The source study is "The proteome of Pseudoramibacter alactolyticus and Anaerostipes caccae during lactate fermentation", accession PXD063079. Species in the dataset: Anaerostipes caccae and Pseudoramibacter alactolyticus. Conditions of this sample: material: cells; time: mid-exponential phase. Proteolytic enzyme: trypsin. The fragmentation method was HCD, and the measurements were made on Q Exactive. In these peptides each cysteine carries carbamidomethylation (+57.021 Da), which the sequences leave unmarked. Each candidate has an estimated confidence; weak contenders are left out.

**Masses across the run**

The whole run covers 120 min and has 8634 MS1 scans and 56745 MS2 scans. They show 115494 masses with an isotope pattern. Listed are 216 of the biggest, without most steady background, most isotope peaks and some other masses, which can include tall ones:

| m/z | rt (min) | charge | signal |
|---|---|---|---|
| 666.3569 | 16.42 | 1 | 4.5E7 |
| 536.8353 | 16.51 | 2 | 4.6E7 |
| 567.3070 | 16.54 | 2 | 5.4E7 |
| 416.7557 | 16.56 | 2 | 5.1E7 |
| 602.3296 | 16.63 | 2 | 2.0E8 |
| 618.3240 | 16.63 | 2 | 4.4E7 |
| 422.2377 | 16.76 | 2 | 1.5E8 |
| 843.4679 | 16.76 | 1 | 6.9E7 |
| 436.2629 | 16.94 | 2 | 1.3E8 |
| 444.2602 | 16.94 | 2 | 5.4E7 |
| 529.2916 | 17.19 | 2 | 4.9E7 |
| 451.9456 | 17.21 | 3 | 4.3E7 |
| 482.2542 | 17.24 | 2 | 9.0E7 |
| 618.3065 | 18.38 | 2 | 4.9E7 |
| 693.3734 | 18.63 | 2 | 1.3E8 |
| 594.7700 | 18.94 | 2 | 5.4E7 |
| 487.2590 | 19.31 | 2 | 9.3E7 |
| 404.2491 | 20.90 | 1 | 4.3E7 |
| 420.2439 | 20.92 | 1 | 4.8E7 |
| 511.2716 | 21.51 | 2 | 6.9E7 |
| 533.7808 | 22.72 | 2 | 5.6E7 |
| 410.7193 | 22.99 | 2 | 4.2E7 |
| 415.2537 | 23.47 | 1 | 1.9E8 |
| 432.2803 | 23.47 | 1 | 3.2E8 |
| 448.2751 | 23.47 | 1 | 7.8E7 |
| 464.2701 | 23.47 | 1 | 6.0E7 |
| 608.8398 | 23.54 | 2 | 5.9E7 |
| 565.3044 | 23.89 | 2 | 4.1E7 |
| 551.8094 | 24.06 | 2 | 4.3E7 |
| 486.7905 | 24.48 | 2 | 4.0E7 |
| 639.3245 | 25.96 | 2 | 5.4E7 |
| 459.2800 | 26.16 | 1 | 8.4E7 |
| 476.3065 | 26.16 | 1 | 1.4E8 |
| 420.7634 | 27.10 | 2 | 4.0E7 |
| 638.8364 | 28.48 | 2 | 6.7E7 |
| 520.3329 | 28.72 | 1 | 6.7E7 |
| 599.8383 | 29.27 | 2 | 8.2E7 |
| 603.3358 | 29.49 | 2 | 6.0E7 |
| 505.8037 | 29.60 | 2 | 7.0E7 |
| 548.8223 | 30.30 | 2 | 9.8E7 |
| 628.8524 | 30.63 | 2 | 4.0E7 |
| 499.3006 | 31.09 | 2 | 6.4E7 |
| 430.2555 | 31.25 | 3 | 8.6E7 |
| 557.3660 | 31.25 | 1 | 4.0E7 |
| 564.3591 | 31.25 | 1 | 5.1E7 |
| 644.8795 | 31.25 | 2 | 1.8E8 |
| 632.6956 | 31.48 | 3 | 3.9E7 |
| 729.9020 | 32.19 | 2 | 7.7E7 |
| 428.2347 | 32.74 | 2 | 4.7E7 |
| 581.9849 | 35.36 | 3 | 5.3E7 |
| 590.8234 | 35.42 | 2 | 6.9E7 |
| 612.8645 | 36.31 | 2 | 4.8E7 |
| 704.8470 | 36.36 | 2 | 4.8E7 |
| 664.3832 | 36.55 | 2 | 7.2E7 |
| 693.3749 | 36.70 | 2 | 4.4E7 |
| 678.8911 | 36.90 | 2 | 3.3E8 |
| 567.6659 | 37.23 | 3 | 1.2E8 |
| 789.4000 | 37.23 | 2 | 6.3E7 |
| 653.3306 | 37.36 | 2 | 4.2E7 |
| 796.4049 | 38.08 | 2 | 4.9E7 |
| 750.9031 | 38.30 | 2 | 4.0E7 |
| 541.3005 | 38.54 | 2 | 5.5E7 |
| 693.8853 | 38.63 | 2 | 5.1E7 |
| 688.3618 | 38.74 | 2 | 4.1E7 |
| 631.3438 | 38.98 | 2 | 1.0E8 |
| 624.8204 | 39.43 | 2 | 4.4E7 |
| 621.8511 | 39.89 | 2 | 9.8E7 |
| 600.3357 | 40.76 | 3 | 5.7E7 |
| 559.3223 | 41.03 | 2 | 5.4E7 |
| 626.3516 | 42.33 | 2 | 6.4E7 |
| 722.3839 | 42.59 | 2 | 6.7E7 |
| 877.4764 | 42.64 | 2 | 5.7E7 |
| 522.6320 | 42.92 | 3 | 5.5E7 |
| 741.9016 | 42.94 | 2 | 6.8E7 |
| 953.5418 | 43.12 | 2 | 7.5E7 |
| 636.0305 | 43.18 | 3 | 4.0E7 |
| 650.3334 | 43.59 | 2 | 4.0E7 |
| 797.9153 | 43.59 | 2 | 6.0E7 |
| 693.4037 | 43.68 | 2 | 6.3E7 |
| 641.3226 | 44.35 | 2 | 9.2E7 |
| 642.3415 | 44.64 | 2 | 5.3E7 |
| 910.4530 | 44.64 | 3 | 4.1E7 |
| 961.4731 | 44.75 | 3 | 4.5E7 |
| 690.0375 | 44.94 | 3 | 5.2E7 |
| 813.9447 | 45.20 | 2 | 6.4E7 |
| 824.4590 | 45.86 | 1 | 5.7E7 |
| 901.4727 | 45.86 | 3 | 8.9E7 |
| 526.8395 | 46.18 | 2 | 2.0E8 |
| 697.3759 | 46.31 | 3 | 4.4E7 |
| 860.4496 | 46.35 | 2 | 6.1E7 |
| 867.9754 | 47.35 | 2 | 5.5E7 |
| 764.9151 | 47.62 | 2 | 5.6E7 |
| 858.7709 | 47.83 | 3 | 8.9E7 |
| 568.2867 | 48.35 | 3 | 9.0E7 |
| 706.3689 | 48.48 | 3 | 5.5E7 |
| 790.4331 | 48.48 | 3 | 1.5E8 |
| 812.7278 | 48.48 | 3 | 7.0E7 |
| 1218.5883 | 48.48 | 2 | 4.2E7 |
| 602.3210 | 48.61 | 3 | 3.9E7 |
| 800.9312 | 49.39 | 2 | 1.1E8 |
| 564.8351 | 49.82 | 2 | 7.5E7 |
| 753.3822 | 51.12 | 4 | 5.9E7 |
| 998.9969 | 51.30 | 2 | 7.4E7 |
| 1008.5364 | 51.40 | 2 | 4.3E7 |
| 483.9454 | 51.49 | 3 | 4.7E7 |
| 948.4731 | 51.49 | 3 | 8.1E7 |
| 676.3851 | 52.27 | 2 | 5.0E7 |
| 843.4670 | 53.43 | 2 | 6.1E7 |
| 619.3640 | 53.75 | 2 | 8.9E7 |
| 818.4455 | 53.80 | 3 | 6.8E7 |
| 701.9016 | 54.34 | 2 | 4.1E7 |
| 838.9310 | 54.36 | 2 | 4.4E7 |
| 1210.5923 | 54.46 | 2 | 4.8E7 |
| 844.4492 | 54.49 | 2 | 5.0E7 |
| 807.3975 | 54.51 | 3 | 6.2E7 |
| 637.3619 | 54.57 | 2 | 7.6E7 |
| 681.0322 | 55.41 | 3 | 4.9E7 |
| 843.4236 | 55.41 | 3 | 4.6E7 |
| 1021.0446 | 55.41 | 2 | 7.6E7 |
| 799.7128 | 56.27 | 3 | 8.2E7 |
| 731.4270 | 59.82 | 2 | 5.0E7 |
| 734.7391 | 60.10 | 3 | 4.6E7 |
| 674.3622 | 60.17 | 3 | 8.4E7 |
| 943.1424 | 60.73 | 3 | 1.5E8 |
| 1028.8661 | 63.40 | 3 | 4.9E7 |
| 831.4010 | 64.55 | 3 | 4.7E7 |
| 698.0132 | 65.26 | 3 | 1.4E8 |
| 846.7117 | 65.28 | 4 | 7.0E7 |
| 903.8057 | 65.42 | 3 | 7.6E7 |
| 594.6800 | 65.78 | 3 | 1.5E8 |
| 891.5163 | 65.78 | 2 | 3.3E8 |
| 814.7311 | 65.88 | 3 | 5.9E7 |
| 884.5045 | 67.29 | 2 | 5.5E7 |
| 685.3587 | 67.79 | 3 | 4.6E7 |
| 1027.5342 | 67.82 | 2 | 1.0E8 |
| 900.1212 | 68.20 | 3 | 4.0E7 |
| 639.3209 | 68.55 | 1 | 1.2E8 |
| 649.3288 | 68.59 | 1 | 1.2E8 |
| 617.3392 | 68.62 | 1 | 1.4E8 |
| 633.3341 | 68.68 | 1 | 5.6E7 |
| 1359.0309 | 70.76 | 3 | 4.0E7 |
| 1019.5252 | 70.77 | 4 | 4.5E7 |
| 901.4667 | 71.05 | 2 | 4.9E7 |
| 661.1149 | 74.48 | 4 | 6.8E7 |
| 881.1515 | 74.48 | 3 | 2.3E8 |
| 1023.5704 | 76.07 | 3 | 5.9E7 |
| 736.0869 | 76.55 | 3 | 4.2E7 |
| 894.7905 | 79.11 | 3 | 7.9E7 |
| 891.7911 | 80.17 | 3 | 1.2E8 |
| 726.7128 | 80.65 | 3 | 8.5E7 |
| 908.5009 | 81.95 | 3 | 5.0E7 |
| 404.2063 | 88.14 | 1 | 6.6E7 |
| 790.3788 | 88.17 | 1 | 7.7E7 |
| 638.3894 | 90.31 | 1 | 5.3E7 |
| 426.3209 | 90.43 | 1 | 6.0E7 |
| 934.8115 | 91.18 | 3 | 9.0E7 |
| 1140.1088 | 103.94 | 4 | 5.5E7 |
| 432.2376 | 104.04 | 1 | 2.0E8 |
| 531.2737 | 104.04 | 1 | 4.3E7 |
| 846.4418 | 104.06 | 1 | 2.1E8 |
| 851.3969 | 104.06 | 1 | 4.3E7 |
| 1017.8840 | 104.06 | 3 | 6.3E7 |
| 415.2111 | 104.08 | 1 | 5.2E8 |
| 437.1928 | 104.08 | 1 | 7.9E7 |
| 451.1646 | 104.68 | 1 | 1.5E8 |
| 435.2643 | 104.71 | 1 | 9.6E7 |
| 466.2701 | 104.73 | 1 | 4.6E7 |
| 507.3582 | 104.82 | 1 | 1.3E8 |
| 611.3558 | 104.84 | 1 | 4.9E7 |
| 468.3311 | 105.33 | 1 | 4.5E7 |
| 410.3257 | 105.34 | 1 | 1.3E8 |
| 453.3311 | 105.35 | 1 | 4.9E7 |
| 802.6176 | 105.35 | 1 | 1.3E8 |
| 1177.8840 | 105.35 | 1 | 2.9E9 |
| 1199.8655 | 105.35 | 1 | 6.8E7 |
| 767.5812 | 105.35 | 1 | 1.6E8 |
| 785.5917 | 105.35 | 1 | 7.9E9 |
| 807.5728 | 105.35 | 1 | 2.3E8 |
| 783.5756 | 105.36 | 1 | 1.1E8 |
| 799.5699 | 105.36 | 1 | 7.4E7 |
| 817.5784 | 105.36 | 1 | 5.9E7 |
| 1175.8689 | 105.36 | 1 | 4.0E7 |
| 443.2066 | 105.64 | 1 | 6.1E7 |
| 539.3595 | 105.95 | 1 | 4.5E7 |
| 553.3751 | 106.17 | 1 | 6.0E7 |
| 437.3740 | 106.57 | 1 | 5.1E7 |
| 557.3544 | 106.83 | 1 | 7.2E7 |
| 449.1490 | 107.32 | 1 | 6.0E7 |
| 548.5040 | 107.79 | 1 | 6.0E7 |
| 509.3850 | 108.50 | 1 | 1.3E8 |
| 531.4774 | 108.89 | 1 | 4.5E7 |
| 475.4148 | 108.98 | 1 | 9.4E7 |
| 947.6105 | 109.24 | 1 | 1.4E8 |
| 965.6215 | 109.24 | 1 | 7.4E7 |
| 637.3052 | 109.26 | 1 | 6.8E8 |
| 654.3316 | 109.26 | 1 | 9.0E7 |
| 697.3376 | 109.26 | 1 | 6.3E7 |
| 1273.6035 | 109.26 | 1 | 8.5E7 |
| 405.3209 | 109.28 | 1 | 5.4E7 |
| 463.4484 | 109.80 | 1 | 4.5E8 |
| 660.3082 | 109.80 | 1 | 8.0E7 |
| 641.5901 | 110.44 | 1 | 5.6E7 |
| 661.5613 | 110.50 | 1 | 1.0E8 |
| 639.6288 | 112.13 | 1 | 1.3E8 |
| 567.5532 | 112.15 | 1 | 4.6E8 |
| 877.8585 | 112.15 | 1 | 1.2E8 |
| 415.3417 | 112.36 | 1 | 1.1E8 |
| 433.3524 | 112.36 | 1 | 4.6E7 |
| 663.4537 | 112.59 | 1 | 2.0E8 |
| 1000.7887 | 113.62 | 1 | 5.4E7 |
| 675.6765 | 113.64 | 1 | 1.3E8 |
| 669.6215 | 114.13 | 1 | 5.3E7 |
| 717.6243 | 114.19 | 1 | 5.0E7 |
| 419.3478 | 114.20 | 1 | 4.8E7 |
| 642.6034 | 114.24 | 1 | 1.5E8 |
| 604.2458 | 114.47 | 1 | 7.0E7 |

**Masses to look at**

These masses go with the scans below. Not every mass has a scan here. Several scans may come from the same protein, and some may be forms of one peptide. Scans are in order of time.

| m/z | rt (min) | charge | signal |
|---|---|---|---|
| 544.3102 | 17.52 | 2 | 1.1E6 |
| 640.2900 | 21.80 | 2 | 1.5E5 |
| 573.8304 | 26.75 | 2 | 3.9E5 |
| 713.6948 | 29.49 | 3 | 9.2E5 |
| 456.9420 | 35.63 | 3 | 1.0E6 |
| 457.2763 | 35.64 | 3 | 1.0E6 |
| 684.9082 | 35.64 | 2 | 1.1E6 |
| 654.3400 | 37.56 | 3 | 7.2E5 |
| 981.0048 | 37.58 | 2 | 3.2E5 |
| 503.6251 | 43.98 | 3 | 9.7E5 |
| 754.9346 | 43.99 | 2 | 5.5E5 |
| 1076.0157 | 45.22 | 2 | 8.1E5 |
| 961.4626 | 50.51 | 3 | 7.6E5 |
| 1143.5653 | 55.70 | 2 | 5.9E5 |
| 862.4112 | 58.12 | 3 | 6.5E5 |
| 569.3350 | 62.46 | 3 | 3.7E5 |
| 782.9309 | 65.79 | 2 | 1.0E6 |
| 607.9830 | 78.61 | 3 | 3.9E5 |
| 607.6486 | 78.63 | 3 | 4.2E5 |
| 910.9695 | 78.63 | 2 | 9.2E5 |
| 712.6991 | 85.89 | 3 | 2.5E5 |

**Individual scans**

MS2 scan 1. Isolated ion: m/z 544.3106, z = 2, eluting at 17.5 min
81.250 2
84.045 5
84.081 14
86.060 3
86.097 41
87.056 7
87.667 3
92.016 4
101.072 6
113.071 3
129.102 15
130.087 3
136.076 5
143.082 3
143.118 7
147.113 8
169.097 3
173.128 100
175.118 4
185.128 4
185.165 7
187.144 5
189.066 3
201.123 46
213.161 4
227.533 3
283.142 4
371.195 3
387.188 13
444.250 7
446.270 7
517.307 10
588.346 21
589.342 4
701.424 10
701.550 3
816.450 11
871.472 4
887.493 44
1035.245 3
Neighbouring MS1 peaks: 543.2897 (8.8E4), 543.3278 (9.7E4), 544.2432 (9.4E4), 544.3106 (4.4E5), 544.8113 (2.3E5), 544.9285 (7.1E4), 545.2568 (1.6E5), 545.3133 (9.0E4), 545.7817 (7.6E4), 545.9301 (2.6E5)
Sequences that fit:
1. SIADIAAGNKK (prob. 99%)
Assigned peaks: immonium K-NH3 (84.081), immonium L/I (86.097), immonium N (87.056), y1-H2O (129.102), y1-NH3 (130.087), internal AA (143.082), y1 (147.113), a2 (173.128), internal IA (185.128), b2 (201.123), internal ADIA (371.195), b4 (387.188), y9^2+ (444.250), y4 (446.270), y5 (517.307), y6 (588.346), y7 (701.424), y8 (816.450), y9 (887.493)

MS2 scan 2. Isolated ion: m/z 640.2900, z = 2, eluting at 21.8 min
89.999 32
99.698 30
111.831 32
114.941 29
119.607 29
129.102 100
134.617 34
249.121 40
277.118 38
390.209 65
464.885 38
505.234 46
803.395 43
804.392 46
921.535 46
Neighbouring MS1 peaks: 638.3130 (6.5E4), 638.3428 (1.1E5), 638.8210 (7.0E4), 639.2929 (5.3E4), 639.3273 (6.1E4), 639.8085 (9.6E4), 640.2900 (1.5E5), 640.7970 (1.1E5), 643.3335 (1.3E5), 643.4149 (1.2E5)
Sequences that fit:
1. AMLCEDGIQSR (prob. 25%)
Assigned peaks: y3 (390.209), y7 (804.392)

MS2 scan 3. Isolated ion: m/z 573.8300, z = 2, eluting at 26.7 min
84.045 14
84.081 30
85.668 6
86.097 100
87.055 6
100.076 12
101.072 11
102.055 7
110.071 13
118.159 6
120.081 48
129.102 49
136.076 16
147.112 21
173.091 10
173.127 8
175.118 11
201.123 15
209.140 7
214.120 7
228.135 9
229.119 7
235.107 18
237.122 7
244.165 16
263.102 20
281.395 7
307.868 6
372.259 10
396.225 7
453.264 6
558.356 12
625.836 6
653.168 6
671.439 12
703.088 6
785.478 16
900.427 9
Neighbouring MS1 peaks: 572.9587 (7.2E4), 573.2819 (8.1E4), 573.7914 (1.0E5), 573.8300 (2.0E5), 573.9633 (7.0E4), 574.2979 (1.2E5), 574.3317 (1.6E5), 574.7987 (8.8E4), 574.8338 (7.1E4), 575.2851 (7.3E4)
Sequences that fit:
1. FDVNLSVKPK (prob. 99%)
Assigned peaks: immonium K-NH3 (84.081), immonium L/I (86.097), immonium N (87.055), immonium F (120.081), y1-H2O (129.102), y1 (147.112), internal LS-CO (173.127), internal LS (201.123), internal VN (214.120), internal NL (228.135), a2 (235.107), y2 (244.165), b2 (263.102), y3 (372.259), y5 (558.356), y6 (671.439), y7 (785.478)

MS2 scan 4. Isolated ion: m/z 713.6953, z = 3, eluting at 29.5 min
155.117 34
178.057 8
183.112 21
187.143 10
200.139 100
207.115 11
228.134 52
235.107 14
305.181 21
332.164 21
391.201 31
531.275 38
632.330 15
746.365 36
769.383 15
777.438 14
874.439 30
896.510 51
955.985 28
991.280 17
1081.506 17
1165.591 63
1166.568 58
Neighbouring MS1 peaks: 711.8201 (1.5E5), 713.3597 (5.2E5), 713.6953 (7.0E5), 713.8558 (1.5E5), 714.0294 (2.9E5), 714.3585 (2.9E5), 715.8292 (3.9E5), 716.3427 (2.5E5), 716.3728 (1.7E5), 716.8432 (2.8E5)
Sequences that fit:
1. NLYAVQFHPEVAHTPEGTK at M+1 (prob. 90%)
Assigned peaks: a2 (200.139), b2 (228.134), internal YA (235.107), y3 (305.181), b3 (391.201), y5 (531.275), y6 (632.330), y7 (769.383), y16^2+ (874.439), y17^2+ (955.985), y11 (1165.591)

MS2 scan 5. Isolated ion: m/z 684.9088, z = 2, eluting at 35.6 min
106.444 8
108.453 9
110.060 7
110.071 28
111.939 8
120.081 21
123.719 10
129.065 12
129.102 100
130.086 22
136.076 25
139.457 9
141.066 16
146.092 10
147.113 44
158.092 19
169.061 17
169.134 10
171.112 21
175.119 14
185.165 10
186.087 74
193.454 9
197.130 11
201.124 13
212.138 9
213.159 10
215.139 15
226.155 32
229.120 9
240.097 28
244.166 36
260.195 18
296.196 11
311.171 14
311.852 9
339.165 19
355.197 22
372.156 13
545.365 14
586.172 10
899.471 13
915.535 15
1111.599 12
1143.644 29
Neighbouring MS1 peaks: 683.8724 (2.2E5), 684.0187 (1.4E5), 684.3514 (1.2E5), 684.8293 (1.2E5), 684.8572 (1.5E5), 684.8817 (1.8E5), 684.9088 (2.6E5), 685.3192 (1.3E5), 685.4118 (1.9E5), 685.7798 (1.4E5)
Sequences that fit:
1. PKEVEQLTAILK (prob. 99%)
Assigned peaks: y1-H2O (129.102), y1-NH3 (130.086), y1 (147.113), b2 (226.155), y2 (260.195), b3 (355.197), y5 (545.365)

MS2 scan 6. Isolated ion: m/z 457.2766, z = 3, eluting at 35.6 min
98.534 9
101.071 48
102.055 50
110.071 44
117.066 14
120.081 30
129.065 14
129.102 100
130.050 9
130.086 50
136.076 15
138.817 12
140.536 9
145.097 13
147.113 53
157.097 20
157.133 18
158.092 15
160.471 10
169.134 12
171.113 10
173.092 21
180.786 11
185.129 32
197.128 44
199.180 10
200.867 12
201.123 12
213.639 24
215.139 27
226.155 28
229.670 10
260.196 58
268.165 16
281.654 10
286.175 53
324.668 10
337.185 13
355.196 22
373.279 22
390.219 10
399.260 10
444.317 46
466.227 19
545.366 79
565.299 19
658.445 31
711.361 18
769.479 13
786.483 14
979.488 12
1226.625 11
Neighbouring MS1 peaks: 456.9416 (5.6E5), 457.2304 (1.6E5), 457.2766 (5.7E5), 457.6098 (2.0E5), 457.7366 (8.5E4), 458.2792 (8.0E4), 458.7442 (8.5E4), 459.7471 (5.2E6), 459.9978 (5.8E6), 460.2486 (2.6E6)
Sequences that fit:
1. PKEVEQLTAILK at M+1 (prob. 99%)
Assigned peaks: immonium Q (101.071), immonium E (102.055), y1-H2O (129.102), y1-NH3 (130.086), y1 (147.113), b2 (226.155), y2 (260.196), internal LTA-H2O (268.165), internal LTA (286.175), b3-H2O (337.185), b3 (355.196), y3 (373.279), internal LTAI (399.260), y4 (444.317), y5 (545.366), b5-H2O (565.299), y6 (658.445), b6 (711.361), y7-NH3 (769.479)

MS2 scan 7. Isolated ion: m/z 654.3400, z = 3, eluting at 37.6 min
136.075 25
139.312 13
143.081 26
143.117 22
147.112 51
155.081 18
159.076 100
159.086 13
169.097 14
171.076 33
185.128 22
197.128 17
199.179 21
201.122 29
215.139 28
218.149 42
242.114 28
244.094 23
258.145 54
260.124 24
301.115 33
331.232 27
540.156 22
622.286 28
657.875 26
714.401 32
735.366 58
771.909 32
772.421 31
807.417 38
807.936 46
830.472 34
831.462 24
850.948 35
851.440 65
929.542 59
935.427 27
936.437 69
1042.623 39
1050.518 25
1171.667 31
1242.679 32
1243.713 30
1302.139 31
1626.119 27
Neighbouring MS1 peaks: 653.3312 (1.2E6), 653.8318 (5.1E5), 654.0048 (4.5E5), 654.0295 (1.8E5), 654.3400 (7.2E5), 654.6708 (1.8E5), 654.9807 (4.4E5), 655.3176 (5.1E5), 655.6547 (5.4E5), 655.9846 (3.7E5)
Sequences that fit:
1. SATSADNAAELVIRDDIAK at M+1 (prob. 99%)
Assigned peaks: y1 (147.112), b2 (159.076), y2-NH3 (201.122), y2 (218.149), b3-H2O (242.114), b3 (260.124), internal ADN (301.115), y3 (331.232), y13^2+ (714.401), y14^2+ (771.909), y7 (830.472), y16^2+ (850.948), y8 (929.542), y9 (1042.623), y10 (1171.667)

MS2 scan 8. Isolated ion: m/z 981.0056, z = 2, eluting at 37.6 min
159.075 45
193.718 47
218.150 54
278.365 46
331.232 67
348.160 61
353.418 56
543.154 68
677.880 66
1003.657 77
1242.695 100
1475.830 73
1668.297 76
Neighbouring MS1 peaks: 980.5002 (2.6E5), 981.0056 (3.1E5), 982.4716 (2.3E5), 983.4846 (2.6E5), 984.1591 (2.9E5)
Sequences that fit:
1. SATSADNAAELVIRDDIAK at M+1 (prob. 60%)
Assigned peaks: b2 (159.075), y2 (218.150), y3 (331.232), y11 (1242.695)

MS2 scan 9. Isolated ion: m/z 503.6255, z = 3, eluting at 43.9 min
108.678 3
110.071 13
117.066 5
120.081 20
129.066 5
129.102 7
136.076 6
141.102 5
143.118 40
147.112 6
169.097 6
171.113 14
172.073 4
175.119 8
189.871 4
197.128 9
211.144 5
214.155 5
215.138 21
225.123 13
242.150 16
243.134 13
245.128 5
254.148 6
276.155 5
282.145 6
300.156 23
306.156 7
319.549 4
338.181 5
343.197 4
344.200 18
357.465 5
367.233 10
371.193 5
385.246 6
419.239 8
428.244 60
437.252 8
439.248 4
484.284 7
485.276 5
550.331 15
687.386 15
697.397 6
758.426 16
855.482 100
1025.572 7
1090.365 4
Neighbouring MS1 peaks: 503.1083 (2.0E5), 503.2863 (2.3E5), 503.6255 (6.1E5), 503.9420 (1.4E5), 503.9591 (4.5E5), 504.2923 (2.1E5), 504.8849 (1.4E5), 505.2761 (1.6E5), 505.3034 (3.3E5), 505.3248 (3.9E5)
Sequences that fit:
1. AGLELGIPAHLVYR (prob. 99%)
Assigned peaks: immonium H (110.071), b2 (129.066), immonium Y (136.076), internal PA-CO (141.102), internal GL-CO (143.118), internal PA (169.097), internal GL (171.113), y1 (175.119), internal IP (211.144), a3 (214.155), internal LE-CO (215.138), internal LE-H2O (225.123), b3 (242.150), internal LE (243.134), internal GLE-H2O (282.145), internal GLE (300.156), internal PAH (306.156), y2 (338.181), a4 (343.197), y5^2+ (344.200), b4 (371.193), y3-H2O (419.239), y7^2+ (428.244), y3 (437.252), b5 (484.284), y4 (550.331), y5 (687.386), y6 (758.426), y7 (855.482), y9 (1025.572)

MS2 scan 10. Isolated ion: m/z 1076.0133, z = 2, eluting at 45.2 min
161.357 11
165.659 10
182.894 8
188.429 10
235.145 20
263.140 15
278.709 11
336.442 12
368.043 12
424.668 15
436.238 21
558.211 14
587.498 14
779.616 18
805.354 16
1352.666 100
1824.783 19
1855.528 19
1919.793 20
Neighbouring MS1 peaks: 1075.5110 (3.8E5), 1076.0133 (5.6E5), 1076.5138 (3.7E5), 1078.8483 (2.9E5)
Sequences that fit:
1. YVSDYGLPEYDAEVLTTSK at M+1 (prob. 60%)
Assigned peaks: a2 (235.145), b2 (263.140), y4 (436.238), y12 (1352.666)

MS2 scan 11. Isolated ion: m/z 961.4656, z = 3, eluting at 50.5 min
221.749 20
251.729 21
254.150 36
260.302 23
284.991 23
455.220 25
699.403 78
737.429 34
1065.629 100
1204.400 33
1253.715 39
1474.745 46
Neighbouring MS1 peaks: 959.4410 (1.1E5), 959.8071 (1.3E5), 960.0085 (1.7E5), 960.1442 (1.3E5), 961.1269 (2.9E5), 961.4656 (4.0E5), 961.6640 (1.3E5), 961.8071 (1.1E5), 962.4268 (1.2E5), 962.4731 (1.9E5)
Sequences that fit:
1. FGDPENTHTCPVCLGMPGVLPVINEK at M+1 (prob. 60%)
Assigned peaks: internal PGV (254.150), y6 (699.403), y10 (1065.629), y12 (1253.715)

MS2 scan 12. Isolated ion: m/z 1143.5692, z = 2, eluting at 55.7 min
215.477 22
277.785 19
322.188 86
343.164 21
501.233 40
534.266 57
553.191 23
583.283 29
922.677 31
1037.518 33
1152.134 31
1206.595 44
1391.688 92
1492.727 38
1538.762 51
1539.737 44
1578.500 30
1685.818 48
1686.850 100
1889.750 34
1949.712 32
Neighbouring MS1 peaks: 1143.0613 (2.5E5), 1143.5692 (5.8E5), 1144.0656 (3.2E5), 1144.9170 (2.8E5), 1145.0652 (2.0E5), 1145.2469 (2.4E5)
Sequences that fit:
1. ASDNIVFFGGAGVSTASGIPDFR at M+1 (prob. 90%)
Assigned peaks: y2 (322.188), b5 (501.233), y4 (534.266), b6-NH3 (583.283), y12 (1206.595), y15 (1391.688), y16 (1538.762), y17 (1685.818)

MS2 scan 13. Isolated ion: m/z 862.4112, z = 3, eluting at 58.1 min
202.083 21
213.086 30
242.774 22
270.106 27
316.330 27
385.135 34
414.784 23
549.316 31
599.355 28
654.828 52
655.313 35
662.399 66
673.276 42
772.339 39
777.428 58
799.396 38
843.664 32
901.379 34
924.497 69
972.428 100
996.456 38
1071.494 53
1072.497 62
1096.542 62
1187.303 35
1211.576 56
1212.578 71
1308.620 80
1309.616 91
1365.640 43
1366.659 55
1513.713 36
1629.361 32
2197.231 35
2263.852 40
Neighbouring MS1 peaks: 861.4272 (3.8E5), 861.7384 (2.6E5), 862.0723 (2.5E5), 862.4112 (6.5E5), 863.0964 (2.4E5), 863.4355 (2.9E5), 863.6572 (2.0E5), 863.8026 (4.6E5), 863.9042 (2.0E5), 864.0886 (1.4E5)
Sequences that fit:
1. KNEGDEVEAVFGPDGDFDLNFIR at M+2 (prob. 99%)
Assigned peaks: internal PD (213.086), internal GPD (270.106), internal PDGD (385.135), y4 (549.316), y5 (662.399), b6 (673.276), b7 (772.339), y6 (777.428), b8 (901.379), y7 (924.497), b9 (972.428), b10 (1071.494), b10 13C (1072.497), y9 (1096.542), y10 (1211.576), y10 13C (1212.578), y11 (1308.620), y11 13C (1309.616), y12 (1365.640)

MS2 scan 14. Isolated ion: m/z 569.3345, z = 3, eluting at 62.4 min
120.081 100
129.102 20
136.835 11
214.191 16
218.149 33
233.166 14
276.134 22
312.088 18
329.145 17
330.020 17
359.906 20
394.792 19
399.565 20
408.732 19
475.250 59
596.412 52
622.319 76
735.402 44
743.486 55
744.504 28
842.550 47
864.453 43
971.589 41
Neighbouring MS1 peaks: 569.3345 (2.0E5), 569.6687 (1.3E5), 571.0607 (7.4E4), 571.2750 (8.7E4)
Sequences that fit:
1. KIIGALFVEIFGAEAK (prob. 90%)
Assigned peaks: immonium F (120.081), y1-H2O (129.102), a2 (214.191), y2 (218.149), internal FGA (276.134), internal GAEA (329.145), y5 (475.250), b6 (596.412), y6 (622.319), y7 (735.402), b7 (743.486), b8 (842.550), y8 (864.453), b9 (971.589)

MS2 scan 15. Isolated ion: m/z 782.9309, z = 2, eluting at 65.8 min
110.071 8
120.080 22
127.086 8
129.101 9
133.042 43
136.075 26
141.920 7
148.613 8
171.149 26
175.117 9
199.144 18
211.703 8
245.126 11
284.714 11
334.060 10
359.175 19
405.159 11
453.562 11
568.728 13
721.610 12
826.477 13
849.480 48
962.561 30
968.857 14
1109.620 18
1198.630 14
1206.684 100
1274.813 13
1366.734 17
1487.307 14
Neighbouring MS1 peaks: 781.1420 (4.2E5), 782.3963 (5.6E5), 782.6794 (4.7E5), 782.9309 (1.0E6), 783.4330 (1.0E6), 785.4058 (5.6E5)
Sequences that fit:
1. VVCPFLSDVFLIR (prob. 99%)
Assigned peaks: immonium F (120.080), immonium C(cam) (133.042), a2 (171.149), y1 (175.117), b2 (199.144), internal PF (245.126), b3 (359.175), internal CPF (405.159), y7 (849.480), y8 (962.561), y9 (1109.620), y10 (1206.684), y11 (1366.734)

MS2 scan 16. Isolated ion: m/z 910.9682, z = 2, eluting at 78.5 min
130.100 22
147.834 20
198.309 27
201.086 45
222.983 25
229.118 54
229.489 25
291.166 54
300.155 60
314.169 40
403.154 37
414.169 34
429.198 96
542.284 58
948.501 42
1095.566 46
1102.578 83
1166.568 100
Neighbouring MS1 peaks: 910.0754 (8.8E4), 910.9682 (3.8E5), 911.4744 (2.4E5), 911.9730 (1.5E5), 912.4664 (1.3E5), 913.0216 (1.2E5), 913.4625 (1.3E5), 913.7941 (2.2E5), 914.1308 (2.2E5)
Sequences that fit:
1. DLAELIAM[Oxidation]ITDNTISGK (prob. 90%)
Assigned peaks: internal AE (201.086), b2 (229.118), y3 (291.166), b3 (300.155), internal LAE (314.169), b4 (429.198), b5 (542.284), y9 (948.501), y11-CH4SO (1102.578), y11 (1166.568)

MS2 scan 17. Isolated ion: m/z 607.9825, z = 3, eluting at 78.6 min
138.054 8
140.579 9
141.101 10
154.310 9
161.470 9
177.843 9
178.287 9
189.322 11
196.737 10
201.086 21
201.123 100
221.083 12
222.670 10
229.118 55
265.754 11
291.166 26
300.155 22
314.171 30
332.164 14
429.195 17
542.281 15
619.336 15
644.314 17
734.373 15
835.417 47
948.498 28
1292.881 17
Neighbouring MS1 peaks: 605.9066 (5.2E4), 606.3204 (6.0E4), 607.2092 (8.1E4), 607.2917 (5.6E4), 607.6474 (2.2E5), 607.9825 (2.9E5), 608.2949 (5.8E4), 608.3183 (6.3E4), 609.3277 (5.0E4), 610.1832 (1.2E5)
Sequences that fit:
1. DLAELIAM[Oxidation]ITDNTISGK at M+1 (prob. 99%)
Assigned peaks: internal AE (201.086), a2 (201.123), b2 (229.118), y3 (291.166), b3 (300.155), internal LAE (314.171), internal IAM[Oxidation] (332.164), b4 (429.195), b5 (542.281), y6 (619.336), y7 (734.373), y8 (835.417), y9 (948.498)

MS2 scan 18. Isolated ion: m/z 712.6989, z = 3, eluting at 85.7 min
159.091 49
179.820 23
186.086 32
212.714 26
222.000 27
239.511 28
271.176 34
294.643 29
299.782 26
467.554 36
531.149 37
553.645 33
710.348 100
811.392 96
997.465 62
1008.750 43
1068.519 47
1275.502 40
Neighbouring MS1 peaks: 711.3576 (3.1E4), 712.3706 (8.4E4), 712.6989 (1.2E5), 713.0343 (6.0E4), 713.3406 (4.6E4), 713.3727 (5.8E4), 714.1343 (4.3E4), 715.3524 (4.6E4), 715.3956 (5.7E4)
Sequences that fit:
1. GGAIGDVLAEIAAWTGYDVTR at M+1 (prob. 90%)
Assigned peaks: immonium W (159.091), b3 (186.086), y6 (710.348), y7 (811.392), y8 (997.465), y9 (1068.519)

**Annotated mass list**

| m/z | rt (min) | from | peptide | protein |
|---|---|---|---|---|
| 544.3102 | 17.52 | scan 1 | SIADIAAGNKK | gatB |
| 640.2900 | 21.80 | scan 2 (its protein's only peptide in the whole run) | AMLCEDGIQSR (only a guess) | pfkB, if the peptide is right (rests on one peptide) |
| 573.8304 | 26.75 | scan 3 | FDVNLSVKPK | gatB |
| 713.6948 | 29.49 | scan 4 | NLYAVQFHPEVAHTPEGTK at M+1 | guaA |
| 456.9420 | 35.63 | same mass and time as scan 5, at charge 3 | PKEVEQLTAILK | cobB |
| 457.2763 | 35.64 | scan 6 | PKEVEQLTAILK at M+1 | cobB |
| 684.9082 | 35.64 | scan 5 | PKEVEQLTAILK | cobB |
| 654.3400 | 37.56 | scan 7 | SATSADNAAELVIRDDIAK at M+1 | cobB |
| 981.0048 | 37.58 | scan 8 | SATSADNAAELVIRDDIAK at M+1 (uncertain) | cobB, if the peptide is right |
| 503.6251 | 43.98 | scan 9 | AGLELGIPAHLVYR | guaA |
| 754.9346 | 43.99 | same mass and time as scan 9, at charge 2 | AGLELGIPAHLVYR | guaA |
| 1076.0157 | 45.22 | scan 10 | YVSDYGLPEYDAEVLTTSK at M+1 (uncertain) | gatB, if the peptide is right |
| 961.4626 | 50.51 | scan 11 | FGDPENTHTCPVCLGMPGVLPVINEK at M+1 (uncertain) | gatB, if the peptide is right |
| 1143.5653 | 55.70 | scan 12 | ASDNIVFFGGAGVSTASGIPDFR at M+1 | cobB |
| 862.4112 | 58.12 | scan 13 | KNEGDEVEAVFGPDGDFDLNFIR at M+2 | guaA |
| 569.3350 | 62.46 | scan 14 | KIIGALFVEIFGAEAK | guaA |
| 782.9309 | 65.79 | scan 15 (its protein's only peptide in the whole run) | VVCPFLSDVFLIR | RelA/SpoT domain protein (E6MDD8) (rests on one peptide) |
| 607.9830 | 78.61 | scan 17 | DLAELIAM[Oxidation]ITDNTISGK at M+1 | gatB |
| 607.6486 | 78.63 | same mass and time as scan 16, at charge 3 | DLAELIAM[Oxidation]ITDNTISGK | gatB |
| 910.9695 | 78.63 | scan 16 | DLAELIAM[Oxidation]ITDNTISGK | gatB |
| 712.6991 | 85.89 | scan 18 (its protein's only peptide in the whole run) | GGAIGDVLAEIAAWTGYDVTR at M+1 | argS (rests on one peptide) |

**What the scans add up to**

- Scans 1, 3, 16 and 17: 3 peptides of Aspartyl/glutamyl-tRNA(Asn/Gln) amidotransferase subunit B (gatB, E6MEU3). These scans cover residues 192-201, 369-385 and 434-444 of its 480 residues. Scans 10 and 11 may belong here too.
- Scans 4, 9, 13 and 14: 4 peptides of GMP synthase [glutamine-hydrolyzing] (guaA, E6MDI1). These scans cover residues 169-187, 262-284, 306-321 and 391-404 of its 529 residues.
- Scans 5, 6, 7 and 12: 3 peptides of NAD-dependent protein deacetylase (cobB, E6MGV3). These scans cover residues 2-36 and 218-236 of its 245 residues. Scan 8 may belong here too.